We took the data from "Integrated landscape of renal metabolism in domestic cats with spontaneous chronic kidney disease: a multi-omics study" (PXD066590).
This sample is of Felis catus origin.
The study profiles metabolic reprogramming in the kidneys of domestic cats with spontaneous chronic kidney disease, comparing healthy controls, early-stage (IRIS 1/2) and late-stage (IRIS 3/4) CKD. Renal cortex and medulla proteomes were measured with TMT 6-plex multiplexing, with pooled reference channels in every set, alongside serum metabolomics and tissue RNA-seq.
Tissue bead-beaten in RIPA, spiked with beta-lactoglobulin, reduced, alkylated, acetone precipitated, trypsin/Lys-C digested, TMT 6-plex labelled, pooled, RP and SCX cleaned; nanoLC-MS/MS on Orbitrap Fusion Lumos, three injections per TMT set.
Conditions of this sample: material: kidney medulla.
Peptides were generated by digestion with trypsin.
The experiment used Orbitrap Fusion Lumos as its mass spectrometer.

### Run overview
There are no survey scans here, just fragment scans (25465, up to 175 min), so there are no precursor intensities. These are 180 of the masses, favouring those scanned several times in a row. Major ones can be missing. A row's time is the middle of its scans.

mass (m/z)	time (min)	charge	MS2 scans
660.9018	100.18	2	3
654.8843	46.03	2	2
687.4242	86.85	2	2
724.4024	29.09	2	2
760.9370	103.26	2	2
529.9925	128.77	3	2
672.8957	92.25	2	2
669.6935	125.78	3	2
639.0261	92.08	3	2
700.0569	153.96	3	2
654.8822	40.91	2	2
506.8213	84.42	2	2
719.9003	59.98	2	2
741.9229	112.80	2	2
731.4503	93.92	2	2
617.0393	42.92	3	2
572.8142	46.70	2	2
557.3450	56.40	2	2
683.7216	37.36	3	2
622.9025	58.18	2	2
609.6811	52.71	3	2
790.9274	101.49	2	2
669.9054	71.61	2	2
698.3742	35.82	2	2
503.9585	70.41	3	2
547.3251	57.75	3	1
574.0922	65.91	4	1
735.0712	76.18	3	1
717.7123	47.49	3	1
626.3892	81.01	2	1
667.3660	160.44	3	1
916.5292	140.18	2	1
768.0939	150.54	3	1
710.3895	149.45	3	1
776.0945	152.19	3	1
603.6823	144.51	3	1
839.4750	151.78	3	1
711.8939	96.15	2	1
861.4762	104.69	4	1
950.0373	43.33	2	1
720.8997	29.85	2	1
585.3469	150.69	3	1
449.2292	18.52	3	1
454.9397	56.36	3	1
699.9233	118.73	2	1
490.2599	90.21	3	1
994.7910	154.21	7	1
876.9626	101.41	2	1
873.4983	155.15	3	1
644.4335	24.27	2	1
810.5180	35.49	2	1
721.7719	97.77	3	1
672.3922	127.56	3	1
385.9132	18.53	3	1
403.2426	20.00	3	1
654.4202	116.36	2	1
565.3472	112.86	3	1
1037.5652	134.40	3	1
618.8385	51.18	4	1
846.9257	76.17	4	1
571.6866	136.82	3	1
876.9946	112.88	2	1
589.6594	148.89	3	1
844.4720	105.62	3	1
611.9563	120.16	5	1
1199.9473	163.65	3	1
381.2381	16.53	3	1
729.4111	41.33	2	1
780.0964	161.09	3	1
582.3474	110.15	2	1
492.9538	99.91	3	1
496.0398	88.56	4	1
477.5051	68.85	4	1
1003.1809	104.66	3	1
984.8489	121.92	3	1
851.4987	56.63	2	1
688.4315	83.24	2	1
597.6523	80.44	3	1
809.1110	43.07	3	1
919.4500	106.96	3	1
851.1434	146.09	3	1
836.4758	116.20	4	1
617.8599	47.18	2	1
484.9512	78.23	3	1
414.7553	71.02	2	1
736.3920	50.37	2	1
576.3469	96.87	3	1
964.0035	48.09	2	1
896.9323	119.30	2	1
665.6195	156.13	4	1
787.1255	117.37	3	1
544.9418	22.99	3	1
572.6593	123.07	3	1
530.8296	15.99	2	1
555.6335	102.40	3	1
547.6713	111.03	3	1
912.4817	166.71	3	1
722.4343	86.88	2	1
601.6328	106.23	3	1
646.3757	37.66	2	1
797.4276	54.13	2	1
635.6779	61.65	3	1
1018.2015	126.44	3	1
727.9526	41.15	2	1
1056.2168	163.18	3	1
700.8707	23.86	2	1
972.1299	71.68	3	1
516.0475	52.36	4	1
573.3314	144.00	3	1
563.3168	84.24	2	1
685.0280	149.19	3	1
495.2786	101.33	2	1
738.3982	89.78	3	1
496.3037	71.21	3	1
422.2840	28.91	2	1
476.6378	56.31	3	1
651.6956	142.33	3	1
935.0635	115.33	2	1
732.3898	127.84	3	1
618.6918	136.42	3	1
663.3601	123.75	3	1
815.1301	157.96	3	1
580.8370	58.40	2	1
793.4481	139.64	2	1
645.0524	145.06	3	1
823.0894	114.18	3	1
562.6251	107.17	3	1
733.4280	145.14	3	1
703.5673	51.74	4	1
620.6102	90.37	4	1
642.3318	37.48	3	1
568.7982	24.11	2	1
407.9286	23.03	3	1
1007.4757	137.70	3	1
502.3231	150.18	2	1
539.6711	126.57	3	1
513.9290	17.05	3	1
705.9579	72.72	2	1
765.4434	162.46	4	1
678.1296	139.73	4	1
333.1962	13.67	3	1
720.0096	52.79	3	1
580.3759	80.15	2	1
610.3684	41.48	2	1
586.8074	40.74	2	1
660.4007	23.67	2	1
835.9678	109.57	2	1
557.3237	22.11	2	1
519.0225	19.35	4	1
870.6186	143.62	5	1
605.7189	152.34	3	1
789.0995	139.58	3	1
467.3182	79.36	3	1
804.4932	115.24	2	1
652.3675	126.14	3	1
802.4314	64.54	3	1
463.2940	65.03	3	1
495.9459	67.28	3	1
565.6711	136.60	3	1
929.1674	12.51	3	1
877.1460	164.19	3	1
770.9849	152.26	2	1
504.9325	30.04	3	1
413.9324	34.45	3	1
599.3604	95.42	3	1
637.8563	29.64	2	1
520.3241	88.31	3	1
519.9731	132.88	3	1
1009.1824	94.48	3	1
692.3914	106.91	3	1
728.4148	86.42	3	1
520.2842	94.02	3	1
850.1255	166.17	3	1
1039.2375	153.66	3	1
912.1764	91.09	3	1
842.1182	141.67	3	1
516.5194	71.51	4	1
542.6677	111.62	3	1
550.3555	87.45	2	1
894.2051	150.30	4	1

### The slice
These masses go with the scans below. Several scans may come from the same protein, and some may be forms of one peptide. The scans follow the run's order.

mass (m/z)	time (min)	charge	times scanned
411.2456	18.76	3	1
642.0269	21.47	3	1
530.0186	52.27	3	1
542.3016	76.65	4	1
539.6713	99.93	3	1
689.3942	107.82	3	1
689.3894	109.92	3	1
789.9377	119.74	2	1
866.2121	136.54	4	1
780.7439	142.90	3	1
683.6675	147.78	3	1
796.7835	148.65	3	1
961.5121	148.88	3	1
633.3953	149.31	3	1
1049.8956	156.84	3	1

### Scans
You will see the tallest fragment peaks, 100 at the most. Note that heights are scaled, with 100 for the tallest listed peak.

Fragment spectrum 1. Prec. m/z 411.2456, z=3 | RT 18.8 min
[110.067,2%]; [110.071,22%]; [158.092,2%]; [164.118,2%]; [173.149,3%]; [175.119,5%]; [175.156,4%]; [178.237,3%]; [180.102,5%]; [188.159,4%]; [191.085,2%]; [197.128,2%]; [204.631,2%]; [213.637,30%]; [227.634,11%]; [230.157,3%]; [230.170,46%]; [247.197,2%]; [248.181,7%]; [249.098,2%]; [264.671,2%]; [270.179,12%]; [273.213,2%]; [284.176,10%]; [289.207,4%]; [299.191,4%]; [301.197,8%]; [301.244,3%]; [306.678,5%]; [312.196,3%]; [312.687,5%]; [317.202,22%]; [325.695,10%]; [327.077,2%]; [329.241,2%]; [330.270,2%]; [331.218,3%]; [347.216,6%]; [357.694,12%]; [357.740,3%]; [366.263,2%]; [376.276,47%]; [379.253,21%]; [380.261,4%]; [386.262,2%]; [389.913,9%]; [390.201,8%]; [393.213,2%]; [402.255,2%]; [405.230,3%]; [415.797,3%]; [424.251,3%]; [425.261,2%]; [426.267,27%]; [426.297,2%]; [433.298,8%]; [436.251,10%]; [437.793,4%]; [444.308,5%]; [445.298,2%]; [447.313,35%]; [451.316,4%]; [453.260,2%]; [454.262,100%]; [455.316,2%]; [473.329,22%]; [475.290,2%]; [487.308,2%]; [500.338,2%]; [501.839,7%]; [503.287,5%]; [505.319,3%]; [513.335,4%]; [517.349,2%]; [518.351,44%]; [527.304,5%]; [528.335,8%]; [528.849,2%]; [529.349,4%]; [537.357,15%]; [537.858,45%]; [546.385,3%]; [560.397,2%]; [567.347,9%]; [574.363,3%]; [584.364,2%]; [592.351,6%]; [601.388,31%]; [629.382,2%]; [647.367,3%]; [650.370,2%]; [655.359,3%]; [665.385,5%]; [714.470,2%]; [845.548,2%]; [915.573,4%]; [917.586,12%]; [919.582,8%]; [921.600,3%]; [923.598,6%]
Marked peaks:
376.276 → y1
447.313 → y2
518.351 → y3
665.385 → y4
317.202 → b1
454.262 → b2
227.634 → b2^2
567.347 → b3
284.176 → b3^2
357.694 → b4^2
393.213 → b5^2
500.338 → y3-H2O
601.388 → y4-CH4SO
714.470 → y5-CH4SO
436.251 → b2-H2O
289.207 → a1
426.267 → a2
389.913 → parent-CH4SO^3
110.071 → imm H
230.170 → whole tag
Proposed sequence: (tmt)-SHIM(ox)AAK(tmt)
Confidence in the match: 99%
Alternative assignments: none found

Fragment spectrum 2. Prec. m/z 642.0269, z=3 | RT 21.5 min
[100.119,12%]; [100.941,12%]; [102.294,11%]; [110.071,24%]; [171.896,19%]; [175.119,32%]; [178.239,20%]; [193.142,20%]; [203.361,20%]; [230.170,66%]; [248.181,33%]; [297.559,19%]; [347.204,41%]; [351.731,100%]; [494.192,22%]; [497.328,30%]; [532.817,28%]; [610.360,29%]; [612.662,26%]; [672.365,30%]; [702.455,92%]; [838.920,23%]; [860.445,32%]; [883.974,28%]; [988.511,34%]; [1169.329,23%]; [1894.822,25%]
Marked peaks:
175.119 → y1
347.204 → y3
672.365 → y6
860.445 → y8
988.511 → y9
702.455 → b2
351.731 → b2^2
532.817 → b5^2
110.071 → imm H
230.170 → whole tag
Proposed sequence: (tmt)-K(tmt)DPHQTSPLDTAR
Confidence in the match: 99%
Alternative assignments: none found

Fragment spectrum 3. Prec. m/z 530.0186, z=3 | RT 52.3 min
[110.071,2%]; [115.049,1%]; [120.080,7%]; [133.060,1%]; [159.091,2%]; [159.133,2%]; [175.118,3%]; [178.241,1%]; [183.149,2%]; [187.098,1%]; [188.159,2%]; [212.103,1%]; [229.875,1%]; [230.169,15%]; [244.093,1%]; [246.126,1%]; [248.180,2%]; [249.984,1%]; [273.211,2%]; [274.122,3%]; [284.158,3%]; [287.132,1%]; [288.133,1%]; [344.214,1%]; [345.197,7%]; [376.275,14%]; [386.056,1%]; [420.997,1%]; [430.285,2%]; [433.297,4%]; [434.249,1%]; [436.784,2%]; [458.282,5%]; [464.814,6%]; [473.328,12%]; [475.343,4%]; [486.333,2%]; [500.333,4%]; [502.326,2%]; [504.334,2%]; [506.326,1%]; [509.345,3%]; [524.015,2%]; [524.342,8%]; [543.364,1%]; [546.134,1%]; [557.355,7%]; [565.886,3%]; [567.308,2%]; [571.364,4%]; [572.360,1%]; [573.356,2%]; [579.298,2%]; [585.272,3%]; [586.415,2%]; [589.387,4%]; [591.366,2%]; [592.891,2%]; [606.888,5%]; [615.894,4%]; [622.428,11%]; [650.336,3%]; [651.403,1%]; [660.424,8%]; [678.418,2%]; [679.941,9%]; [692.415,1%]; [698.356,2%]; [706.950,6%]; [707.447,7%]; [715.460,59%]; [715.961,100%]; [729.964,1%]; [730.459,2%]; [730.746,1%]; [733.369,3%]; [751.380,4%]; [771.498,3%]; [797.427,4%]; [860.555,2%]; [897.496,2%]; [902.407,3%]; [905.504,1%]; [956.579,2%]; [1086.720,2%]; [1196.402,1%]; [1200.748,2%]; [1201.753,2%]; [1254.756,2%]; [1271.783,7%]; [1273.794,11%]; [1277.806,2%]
Marked peaks:
376.275 → y1
475.343 → y2
589.387 → y3
660.424 → y4
509.345 → y5^2
565.886 → y6^2
622.428 → y7^2
345.197 → b1
458.282 → b2
571.364 → b3
464.814 → b4^2
500.333 → b5^2
557.355 → b6^2
606.888 → b7^2
572.360 → y3-NH3
430.285 → a2
543.364 → a3
524.015 → parent-H2O^3
524.342 → parent-NH3^3
230.169 → whole tag
Proposed sequence: (tmt)-DLLK(tmt)ANVK(tmt)
Confidence in the match: 99%
Alternative assignments: none found

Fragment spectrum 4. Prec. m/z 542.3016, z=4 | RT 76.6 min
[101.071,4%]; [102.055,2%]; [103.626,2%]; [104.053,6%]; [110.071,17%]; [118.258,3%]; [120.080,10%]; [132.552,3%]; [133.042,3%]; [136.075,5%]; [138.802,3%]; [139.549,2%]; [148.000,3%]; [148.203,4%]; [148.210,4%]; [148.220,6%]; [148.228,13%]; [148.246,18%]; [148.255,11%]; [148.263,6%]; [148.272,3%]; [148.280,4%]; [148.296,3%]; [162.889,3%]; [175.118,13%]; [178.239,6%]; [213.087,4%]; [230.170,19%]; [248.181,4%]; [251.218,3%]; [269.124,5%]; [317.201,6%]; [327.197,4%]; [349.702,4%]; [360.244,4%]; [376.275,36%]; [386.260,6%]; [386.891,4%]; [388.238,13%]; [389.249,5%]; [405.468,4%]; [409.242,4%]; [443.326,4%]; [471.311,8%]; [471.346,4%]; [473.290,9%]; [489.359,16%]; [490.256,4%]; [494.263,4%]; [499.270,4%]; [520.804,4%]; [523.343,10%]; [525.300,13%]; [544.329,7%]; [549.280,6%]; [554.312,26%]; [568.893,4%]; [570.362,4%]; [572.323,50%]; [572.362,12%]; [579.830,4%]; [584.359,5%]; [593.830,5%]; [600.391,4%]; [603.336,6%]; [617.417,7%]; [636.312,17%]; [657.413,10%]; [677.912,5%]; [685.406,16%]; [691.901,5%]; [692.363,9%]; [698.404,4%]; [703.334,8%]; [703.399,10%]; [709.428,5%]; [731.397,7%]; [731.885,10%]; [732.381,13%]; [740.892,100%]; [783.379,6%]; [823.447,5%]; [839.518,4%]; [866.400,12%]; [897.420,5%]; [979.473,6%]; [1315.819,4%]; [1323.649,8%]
Marked peaks:
175.118 → y1
389.249 → y3
549.280 → y4
636.312 → y5
783.379 → y6
897.420 → y7
692.363 → y9^2
740.892 → y10^2
494.263 → y10^3
317.201 → b1
388.238 → b2
572.323 → b4
685.406 → b5
570.362 → b7^2
691.901 → b9^2
731.885 → y10-H2O^2
732.381 → y10-NH3^2
554.312 → b4-H2O
360.244 → a2
544.329 → a4
657.413 → a5
584.359 → int(PK(tmt)E)
698.404 → int(PK(tmt)EN)
102.055 → imm E
120.080 → imm F
133.042 → imm C(cam)
230.170 → whole tag
Proposed sequence: (tmt)-SAPSIPK(tmt)ENFSC(cam)LTR isolated at M+1
Confidence in the match: 99%
Alternative assignments: none found

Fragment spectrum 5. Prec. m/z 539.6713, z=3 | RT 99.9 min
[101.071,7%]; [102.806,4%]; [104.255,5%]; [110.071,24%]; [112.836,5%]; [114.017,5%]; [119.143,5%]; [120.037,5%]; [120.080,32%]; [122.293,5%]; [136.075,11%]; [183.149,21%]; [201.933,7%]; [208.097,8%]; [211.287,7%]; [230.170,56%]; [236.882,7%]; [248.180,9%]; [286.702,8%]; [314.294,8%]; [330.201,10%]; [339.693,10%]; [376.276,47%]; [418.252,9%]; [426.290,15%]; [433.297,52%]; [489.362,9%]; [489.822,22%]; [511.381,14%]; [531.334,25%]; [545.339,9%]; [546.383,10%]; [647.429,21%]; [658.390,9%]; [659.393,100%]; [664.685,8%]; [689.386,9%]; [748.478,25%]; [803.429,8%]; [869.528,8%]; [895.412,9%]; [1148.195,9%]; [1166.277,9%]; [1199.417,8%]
Marked peaks:
376.276 → y1
433.297 → y2
546.383 → y3
647.429 → y4
748.478 → y5
418.252 → b2
531.334 → b3
659.393 → b4
869.528 → b6
101.071 → imm Q
230.170 → whole tag
Proposed sequence: (tmt)-TSLQPITTLGK(tmt)
Confidence in the match: 99%
Alternative assignments: none found

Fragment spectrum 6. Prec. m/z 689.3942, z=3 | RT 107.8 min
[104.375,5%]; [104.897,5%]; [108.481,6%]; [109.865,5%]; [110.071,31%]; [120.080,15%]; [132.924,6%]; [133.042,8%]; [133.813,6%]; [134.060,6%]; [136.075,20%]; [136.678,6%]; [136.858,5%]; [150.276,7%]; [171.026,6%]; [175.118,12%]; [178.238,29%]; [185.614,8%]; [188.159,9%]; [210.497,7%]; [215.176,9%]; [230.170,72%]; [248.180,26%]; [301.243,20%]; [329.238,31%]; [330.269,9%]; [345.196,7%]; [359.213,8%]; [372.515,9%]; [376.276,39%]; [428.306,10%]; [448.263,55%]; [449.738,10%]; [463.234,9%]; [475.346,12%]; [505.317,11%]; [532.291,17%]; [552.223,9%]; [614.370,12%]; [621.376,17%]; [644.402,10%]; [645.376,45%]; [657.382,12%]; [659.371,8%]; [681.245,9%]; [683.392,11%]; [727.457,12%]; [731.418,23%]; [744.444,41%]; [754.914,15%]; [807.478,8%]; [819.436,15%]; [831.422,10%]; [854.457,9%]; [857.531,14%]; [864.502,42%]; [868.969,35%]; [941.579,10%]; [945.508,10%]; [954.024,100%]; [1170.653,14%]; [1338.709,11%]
Marked peaks:
376.276 → y1
505.317 → y2
448.263 → y5^2
1338.709 → y9
754.914 → y11^2
819.436 → y12^2
868.969 → y13^2
329.238 → b1
428.306 → b2
614.370 → b4
727.457 → b5
941.579 → b7
1170.653 → b9
731.418 → y4-NH3
301.243 → a1
683.392 → parent-NH3^3
120.080 → imm F
230.170 → whole tag
Proposed sequence: (tmt)-VVEGLTINDFSREK(tmt) isolated at M+1
Confidence in the match: 99%
Alternative assignments: none found

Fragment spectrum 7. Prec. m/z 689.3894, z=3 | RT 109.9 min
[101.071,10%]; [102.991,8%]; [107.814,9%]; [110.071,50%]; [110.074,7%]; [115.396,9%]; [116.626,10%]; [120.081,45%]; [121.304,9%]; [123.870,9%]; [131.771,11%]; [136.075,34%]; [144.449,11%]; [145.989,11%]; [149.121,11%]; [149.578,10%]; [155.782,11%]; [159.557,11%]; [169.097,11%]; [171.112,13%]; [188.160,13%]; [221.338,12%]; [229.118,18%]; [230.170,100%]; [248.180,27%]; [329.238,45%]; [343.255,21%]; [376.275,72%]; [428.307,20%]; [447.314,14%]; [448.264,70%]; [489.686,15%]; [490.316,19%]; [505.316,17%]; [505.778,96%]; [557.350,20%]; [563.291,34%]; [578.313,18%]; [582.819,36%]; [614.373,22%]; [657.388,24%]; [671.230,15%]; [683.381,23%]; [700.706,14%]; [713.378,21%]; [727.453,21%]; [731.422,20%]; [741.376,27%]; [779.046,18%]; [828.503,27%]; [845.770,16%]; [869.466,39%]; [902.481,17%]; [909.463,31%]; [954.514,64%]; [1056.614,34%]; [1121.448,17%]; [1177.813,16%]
Marked peaks:
376.275 → y1
505.316 → y2
448.264 → y5^2
505.778 → y6^2
563.291 → y7^2
869.466 → y13^2
329.238 → b1
428.307 → b2
557.350 → b3
614.373 → b4
727.453 → b5
828.503 → b6
1056.614 → b8
731.422 → y4-NH3
683.381 → parent-H2O^3
171.112 → int(GL)
229.118 → int(VE)
120.081 → imm F
230.170 → whole tag
Proposed sequence: (tmt)-VVEGLTIN(deam)DFSREK(tmt)
Confidence in the match: 99%
Alternative assignments: none found

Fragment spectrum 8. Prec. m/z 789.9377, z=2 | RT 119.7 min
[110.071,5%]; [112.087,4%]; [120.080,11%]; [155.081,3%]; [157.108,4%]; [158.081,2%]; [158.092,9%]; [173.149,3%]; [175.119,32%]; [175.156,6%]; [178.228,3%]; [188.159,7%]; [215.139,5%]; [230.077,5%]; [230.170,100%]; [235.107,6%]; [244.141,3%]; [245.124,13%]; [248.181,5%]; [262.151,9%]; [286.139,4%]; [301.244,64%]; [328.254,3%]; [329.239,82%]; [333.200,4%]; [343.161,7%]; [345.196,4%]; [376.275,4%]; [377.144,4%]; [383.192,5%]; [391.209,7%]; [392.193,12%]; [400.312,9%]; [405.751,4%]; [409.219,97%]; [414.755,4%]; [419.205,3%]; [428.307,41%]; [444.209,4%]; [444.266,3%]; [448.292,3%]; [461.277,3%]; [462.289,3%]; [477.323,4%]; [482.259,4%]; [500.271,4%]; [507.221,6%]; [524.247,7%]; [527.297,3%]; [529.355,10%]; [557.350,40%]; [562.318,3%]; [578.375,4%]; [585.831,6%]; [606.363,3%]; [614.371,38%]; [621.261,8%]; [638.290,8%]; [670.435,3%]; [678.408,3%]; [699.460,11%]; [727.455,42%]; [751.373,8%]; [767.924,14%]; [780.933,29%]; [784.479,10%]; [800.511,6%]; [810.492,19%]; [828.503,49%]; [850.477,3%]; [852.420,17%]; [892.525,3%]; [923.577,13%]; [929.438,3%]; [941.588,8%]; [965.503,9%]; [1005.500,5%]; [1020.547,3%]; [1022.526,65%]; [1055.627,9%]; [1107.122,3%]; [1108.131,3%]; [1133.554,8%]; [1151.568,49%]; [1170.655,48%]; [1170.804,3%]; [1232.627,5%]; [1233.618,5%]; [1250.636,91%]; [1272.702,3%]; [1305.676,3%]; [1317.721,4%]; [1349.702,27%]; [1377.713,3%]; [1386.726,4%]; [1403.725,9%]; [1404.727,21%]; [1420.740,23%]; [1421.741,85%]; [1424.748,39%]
Relative to scan 7, the neutral mass is about 487.29 Da lighter. The peaks in common include that scan's b1, b2, b3, b4, b5 and b6.
Marked peaks:
175.119 → y1
262.151 → y2
409.219 → y3
524.247 → y4
638.290 → y5
751.373 → y6
852.420 → y7
965.503 → y8
1022.526 → y9
1151.568 → y10
1250.636 → y11
329.239 → b1
428.307 → b2
557.350 → b3
614.371 → b4
727.455 → b5
828.503 → b6
941.588 → b7
1055.627 → b8
1170.655 → b9
1317.721 → b10
157.108 → y1-H2O
158.092 → y1-NH3
244.141 → y2-H2O
245.124 → y2-NH3
391.209 → y3-H2O
392.193 → y3-NH3
507.221 → y4-NH3
621.261 → y5-NH3
1005.500 → y9-NH3
1133.554 → y10-H2O
1232.627 → y11-H2O
1233.618 → y11-NH3
810.492 → b6-H2O
923.577 → b7-H2O
301.244 → a1
400.312 → a2
529.355 → a3
699.460 → a5
800.511 → a6
780.933 → parent-H2O^2
215.139 → int(LT)
230.077 → int(ND)
235.107 → int(FS)
286.139 → int(VEG)
343.161 → int(IND)
377.144 → int(NDF)
444.209 → int(TIND)
112.087 → imm R-NH3
120.080 → imm F
230.170 → whole tag
Proposed sequence: (tmt)-VVEGLTINDFSR
Confidence in the match: 99%
Alternative assignments: none found

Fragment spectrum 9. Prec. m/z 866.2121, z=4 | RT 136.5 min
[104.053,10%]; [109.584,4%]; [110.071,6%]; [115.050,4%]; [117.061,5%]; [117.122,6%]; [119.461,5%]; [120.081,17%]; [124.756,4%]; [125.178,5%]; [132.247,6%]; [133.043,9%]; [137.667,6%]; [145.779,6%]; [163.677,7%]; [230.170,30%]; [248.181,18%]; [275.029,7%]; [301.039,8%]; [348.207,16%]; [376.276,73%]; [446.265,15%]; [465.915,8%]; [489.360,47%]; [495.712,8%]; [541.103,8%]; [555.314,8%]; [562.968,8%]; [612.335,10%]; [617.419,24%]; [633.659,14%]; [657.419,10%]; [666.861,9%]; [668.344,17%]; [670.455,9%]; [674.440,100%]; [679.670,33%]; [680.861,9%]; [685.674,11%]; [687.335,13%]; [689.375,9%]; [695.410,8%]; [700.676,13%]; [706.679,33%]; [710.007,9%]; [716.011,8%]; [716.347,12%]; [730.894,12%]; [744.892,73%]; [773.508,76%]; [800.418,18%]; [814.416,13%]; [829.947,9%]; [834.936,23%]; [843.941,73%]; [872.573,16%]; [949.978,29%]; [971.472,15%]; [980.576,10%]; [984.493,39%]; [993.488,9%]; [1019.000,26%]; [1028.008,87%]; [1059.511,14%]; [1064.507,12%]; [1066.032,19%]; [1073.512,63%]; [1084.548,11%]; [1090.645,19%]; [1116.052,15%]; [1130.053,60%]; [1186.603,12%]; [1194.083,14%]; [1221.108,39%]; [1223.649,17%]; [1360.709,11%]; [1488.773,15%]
Marked peaks:
376.276 → y1
489.360 → y2
617.419 → y3
674.440 → y4
773.508 → y5
872.573 → y6
1090.645 → y8
695.410 → b4
348.207 → b4^2
980.576 → b7
1223.649 → b9
612.335 → b9^2
1360.709 → b10
680.861 → b10^2
1488.773 → b11
744.892 → b11^2
843.941 → b13^2
562.968 → b13^3
949.978 → b15^2
633.659 → b15^3
993.488 → b16^2
1073.512 → b17^2
716.011 → b17^3
1130.053 → b18^2
1186.603 → b19^2
657.419 → y4-NH3
446.265 → b6-H2O^2
834.936 → b13-H2O^2
984.493 → b16-H2O^2
1064.507 → b17-H2O^2
1221.108 → b20-H2O^2
104.053 → imm M
110.071 → imm H
133.043 → imm C(cam)
230.170 → whole tag
716.347 → b17^3 iso1
Proposed sequence: (tmt)-IQHSITAQDHQPTPDSC(cam)IISMVVGQLK(tmt)
Confidence in the match: 99%
Alternative assignments: none found

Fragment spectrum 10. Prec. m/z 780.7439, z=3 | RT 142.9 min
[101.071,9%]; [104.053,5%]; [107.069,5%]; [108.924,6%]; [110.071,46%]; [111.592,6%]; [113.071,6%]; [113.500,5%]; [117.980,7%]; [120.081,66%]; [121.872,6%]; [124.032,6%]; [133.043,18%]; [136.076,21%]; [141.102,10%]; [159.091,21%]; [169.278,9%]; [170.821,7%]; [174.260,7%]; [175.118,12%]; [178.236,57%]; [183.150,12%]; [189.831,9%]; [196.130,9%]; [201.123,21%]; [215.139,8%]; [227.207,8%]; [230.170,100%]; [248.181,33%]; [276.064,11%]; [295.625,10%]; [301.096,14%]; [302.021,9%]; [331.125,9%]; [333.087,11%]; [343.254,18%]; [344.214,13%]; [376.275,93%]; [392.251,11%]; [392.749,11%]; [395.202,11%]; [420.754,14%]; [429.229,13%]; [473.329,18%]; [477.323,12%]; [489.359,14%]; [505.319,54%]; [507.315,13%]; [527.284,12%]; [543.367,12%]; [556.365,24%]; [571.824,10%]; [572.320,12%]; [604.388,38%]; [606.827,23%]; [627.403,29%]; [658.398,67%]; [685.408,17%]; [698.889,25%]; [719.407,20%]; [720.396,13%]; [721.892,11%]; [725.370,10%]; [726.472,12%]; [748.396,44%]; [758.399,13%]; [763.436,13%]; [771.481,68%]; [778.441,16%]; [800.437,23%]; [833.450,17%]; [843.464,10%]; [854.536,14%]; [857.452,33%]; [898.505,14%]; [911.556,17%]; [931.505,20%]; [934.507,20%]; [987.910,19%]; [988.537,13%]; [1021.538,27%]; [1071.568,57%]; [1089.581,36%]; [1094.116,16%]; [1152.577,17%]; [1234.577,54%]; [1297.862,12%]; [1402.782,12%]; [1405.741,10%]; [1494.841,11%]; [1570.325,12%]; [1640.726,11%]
Marked peaks:
376.275 → y1
505.319 → y2
604.388 → y3
719.407 → y4
833.450 → y5
934.507 → y6
1021.538 → y7
1152.577 → y8
343.254 → b1
543.367 → b3
658.398 → b4
771.481 → b5
931.505 → b6
988.537 → b7
1089.581 → b8
1071.568 → b8-H2O
331.125 → int(TND)
104.053 → imm M
133.043 → imm C(cam)
230.170 → whole tag
Proposed sequence: (tmt)-LLSDLC(cam)GTVMSTNDVEK(tmt)
Confidence in the match: 99%
Alternative assignments: none found

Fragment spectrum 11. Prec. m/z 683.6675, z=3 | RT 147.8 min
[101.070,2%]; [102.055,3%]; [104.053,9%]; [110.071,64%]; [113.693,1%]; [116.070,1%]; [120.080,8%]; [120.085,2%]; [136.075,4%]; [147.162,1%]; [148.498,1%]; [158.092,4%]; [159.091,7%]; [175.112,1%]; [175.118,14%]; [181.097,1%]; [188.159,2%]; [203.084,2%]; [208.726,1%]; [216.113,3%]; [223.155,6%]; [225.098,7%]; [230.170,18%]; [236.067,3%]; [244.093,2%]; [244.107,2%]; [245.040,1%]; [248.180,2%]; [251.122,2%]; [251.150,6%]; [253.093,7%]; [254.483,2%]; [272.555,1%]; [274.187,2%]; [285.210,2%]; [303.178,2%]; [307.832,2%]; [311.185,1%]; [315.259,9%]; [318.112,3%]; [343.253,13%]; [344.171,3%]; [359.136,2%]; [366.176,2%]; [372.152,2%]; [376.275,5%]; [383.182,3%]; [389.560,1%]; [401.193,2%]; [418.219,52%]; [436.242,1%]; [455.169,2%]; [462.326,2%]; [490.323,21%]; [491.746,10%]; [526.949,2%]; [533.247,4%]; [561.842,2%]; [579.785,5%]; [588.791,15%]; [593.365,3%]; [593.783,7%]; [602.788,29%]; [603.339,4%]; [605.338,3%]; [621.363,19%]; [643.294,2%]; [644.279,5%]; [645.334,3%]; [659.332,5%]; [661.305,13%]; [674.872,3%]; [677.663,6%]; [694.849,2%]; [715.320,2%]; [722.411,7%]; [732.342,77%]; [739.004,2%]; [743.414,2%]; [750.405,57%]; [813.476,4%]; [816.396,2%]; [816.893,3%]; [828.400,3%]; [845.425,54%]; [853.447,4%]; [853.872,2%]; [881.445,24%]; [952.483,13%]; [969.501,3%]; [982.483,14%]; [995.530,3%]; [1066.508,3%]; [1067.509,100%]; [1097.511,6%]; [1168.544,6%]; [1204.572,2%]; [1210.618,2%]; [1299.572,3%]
Marked peaks:
175.118 → y1
418.219 → y3
533.247 → y4
661.305 → y5
732.342 → y6
845.425 → y7
982.483 → y8
491.746 → y8^2
1097.511 → y9
1168.544 → y10
853.872 → y14^2
343.253 → b1
490.323 → b2
621.363 → b3
750.405 → b4
881.445 → b5
952.483 → b6
1067.509 → b7
1204.572 → b8
602.788 → b8^2
659.332 → b9^2
694.849 → b10^2
816.396 → b12^2
158.092 → y1-NH3
344.171 → y2-NH3
401.193 → y3-NH3
643.294 → y5-H2O
644.279 → y5-NH3
715.320 → y6-NH3
828.400 → y7-NH3
593.783 → b8-H2O^2
315.259 → a1
462.326 → a2
593.365 → a3
722.411 → a4
853.447 → a5
677.663 → parent-H2O^3
203.084 → int(MA)
216.113 → int(GW-CO)
223.155 → int(HL-CO)
225.098 → int(DH-CO)
244.093 → int(QD)
244.107 → int(GW)
251.150 → int(HL)
253.093 → int(DH)
318.112 → int(MAD)
359.136 → int(DGW)
366.176 → int(DHL)
372.152 → int(AQDG)
455.169 → int(MADH)
101.070 → imm Q
102.055 → imm E
104.053 → imm M
110.071 → imm H
120.080 → imm F
159.091 → imm W
230.170 → whole tag
816.893 → b12^2 iso1
Proposed sequence: (tmt)-LFMEMADHLAQDGWR
Confidence in the match: 99%
Alternative assignments: none found

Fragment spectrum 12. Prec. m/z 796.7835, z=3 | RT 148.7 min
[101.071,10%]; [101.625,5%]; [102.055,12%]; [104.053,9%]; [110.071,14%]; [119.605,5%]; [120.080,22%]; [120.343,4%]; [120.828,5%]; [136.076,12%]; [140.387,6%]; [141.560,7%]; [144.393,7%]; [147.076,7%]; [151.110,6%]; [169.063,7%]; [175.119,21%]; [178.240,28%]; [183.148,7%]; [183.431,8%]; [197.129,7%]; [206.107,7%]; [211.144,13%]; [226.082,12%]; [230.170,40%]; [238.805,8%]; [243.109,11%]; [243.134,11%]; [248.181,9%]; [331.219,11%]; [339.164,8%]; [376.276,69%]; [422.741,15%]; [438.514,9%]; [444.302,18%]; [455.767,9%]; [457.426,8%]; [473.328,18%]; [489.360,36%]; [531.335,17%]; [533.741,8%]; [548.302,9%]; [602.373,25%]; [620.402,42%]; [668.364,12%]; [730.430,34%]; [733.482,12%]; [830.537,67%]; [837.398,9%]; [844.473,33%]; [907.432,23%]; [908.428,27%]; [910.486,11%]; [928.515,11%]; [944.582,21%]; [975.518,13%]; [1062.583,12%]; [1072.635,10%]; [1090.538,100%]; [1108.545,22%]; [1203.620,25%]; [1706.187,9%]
Marked peaks:
376.276 → y1
489.360 → y2
620.402 → y3
733.482 → y4
830.537 → y5
944.582 → y6
1072.635 → y7
331.219 → b1
444.302 → b2
531.335 → b3
602.373 → b4
730.430 → b5
844.473 → b6
975.518 → b7
1090.538 → b8
1203.620 → b9
183.148 → int(PL-CO)
211.144 → int(PL)
243.109 → int(QN)
101.071 → imm Q
104.053 → imm M
230.170 → whole tag
Proposed sequence: (tmt)-TISAQNMDILQNPLMIK(tmt)
Confidence in the match: 99%
Alternative assignments: none found

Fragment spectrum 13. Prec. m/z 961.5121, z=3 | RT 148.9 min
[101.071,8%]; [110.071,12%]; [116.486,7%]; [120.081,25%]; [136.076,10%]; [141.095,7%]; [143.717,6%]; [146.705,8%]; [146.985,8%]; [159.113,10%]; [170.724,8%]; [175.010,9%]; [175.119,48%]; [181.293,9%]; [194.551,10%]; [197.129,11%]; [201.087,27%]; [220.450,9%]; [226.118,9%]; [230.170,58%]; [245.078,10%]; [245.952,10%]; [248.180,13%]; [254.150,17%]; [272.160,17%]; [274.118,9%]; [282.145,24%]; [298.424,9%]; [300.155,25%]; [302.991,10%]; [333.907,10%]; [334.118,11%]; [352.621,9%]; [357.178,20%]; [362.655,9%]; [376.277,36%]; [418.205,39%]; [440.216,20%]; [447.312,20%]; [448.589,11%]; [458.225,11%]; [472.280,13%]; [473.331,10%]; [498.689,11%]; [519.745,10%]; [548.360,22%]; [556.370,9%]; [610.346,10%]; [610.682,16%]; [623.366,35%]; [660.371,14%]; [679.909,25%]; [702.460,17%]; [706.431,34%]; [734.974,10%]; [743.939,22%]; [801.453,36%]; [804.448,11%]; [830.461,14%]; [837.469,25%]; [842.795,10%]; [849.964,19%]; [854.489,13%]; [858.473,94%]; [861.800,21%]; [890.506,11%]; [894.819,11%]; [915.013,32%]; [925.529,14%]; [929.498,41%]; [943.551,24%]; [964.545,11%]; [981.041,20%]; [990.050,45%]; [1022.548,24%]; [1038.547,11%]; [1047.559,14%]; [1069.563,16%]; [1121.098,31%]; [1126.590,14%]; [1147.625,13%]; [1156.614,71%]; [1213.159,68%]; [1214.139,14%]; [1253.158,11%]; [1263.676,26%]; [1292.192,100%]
Marked peaks:
175.119 → y1
418.205 → y3
925.529 → y13^2
990.050 → y14^2
1047.559 → y15^2
1121.098 → y16^2
1156.614 → y17^2
1213.159 → y18^2
1263.676 → y19^2
1292.192 → y20^2
861.800 → y20^3
894.819 → y21^3
201.087 → b2
300.155 → b3
357.178 → b4
458.225 → b5
679.909 → y9-H2O^2
981.041 → y14-H2O^2
282.145 → b3-H2O
440.216 → b5-H2O
272.160 → a3
245.078 → int(DE)
101.071 → imm Q
120.081 → imm F
136.076 → imm Y
230.170 → whole tag
Proposed sequence: (ac)-ASVGTLAFDEYGRPFLIIK(tmt)DQDR
Confidence in the match: 99%
Alternative assignments: none found

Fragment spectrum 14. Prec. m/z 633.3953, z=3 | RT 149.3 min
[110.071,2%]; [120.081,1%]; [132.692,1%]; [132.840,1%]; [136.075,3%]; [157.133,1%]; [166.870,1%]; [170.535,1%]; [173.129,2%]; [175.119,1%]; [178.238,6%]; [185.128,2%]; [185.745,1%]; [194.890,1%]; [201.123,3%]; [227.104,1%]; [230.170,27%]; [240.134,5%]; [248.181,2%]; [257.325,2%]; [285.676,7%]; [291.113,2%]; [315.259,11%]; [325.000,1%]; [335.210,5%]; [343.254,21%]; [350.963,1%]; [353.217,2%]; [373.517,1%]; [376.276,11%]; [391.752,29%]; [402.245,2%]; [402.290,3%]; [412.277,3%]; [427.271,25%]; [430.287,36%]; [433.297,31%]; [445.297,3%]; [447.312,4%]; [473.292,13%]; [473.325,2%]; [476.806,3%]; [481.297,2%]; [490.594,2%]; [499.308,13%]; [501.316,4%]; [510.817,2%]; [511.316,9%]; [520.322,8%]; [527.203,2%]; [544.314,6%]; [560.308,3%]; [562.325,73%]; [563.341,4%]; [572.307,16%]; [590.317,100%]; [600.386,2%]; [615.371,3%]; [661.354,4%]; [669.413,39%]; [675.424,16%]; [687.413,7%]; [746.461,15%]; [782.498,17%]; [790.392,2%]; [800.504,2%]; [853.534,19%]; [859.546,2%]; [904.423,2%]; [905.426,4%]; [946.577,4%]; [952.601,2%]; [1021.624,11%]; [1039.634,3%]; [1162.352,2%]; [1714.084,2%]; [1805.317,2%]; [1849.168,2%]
Marked peaks:
376.276 → y1
433.297 → y2
675.424 → y4
746.461 → y5
859.546 → y6
946.577 → y7
473.292 → b3
669.413 → b5
782.498 → b6
853.534 → b7
952.601 → b8
1039.634 → b9
1021.624 → b9-H2O
445.297 → a3
353.217 → int(GVPV)
230.170 → whole tag
Proposed sequence: (tmt)-SGVPVLAVSLALEGK(tmt)
Confidence in the match: 99%
Alternative assignments: none found

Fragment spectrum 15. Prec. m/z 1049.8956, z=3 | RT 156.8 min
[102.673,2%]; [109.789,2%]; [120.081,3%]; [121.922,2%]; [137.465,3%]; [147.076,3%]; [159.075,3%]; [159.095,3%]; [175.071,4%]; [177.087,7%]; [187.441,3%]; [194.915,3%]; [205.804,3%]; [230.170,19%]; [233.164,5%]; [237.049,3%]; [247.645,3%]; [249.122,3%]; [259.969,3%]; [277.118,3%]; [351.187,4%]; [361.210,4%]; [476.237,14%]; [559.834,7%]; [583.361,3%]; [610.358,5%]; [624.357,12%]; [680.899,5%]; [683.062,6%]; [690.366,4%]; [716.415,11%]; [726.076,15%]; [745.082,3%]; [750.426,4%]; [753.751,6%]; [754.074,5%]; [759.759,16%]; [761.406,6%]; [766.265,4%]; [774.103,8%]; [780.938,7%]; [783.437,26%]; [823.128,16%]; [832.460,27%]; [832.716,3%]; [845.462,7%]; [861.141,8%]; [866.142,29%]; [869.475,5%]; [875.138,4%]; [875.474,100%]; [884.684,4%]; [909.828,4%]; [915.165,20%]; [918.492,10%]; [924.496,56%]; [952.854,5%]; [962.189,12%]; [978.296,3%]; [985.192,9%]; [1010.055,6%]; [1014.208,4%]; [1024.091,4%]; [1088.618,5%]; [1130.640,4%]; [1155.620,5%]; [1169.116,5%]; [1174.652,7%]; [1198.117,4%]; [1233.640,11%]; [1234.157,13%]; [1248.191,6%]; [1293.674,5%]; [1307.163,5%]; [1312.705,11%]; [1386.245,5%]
Marked peaks:
177.087 → y2
361.210 → b1
476.237 → b2
690.366 → b4
761.406 → b5
559.834 → b6^2
624.357 → b7^2
680.899 → b8^2
716.415 → b9^2
780.938 → b10^2
845.462 → b11^2
1024.091 → b12^2
1088.618 → b13^2
1174.652 → b15^2
1248.191 → b16^2
1312.705 → b17^2
1386.245 → b18^2
159.075 → y2-H2O
120.081 → imm F
230.170 → whole tag
Proposed sequence: (tmt)-MDLTAK(tmt)ELAEEK(tmt)ETAFEFLSSA
Confidence in the match: 99%
Alternative assignments: none found

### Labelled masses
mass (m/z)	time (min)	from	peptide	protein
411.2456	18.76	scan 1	(tmt)-SHIM(ox)AAK(tmt)	CCT5
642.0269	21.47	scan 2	(tmt)-K(tmt)DPHQTSPLDTAR	PLEKHA6
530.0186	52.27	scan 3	(tmt)-DLLK(tmt)ANVK(tmt)	MDH1
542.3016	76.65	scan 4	(tmt)-SAPSIPK(tmt)ENFSC(cam)LTR isolated at M+1	MDH1
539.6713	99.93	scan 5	(tmt)-TSLQPITTLGK(tmt)	PTK7
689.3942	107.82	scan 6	(tmt)-VVEGLTINDFSREK(tmt) isolated at M+1	MDH1
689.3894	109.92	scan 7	(tmt)-VVEGLTIN(deam)DFSREK(tmt)	MDH1
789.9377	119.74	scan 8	(tmt)-VVEGLTINDFSR	MDH1
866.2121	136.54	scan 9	(tmt)-IQHSITAQDHQPTPDSC(cam)IISMVVGQLK(tmt)	NUTF2
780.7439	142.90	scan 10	(tmt)-LLSDLC(cam)GTVMSTNDVEK(tmt)	PDCD4
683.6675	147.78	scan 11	(tmt)-LFMEMADHLAQDGWR	NAGA
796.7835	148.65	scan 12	(tmt)-TISAQNMDILQNPLMIK(tmt)	NAGA
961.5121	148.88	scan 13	(ac)-ASVGTLAFDEYGRPFLIIK(tmt)DQDR	CCT5
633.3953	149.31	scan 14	(tmt)-SGVPVLAVSLALEGK(tmt)	PDCD4
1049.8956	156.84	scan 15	(tmt)-MDLTAK(tmt)ELAEEK(tmt)ETAFEFLSSA	MDH1

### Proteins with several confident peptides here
- Scans 1 and 13: 2 peptides of T-complex protein 1 subunit epsilon (CCT5, A0ABI7YZ56). These scans cover residues 2-24 and 36-42 of its 541 residues.
- Scans 3, 4, 6, 7, 8 and 15: 5 peptides of Malate dehydrogenase, cytoplasmic (MDH1, Q7YRU4). These scans cover residues 100-107, 143-157 and 299-334 of its 334 residues.
- Scans 10 and 14: 2 peptides of Programmed cell death protein 4 (PDCD4, A0ABI7W1L7). These scans cover residues 198-212 and 222-238 of its 469 residues.
- Scans 11 and 12: 2 peptides of Alpha-galactosidase (NAGA, A0ABI7ZHI5). These scans cover residues 54-68 and 288-304 of its 420 residues.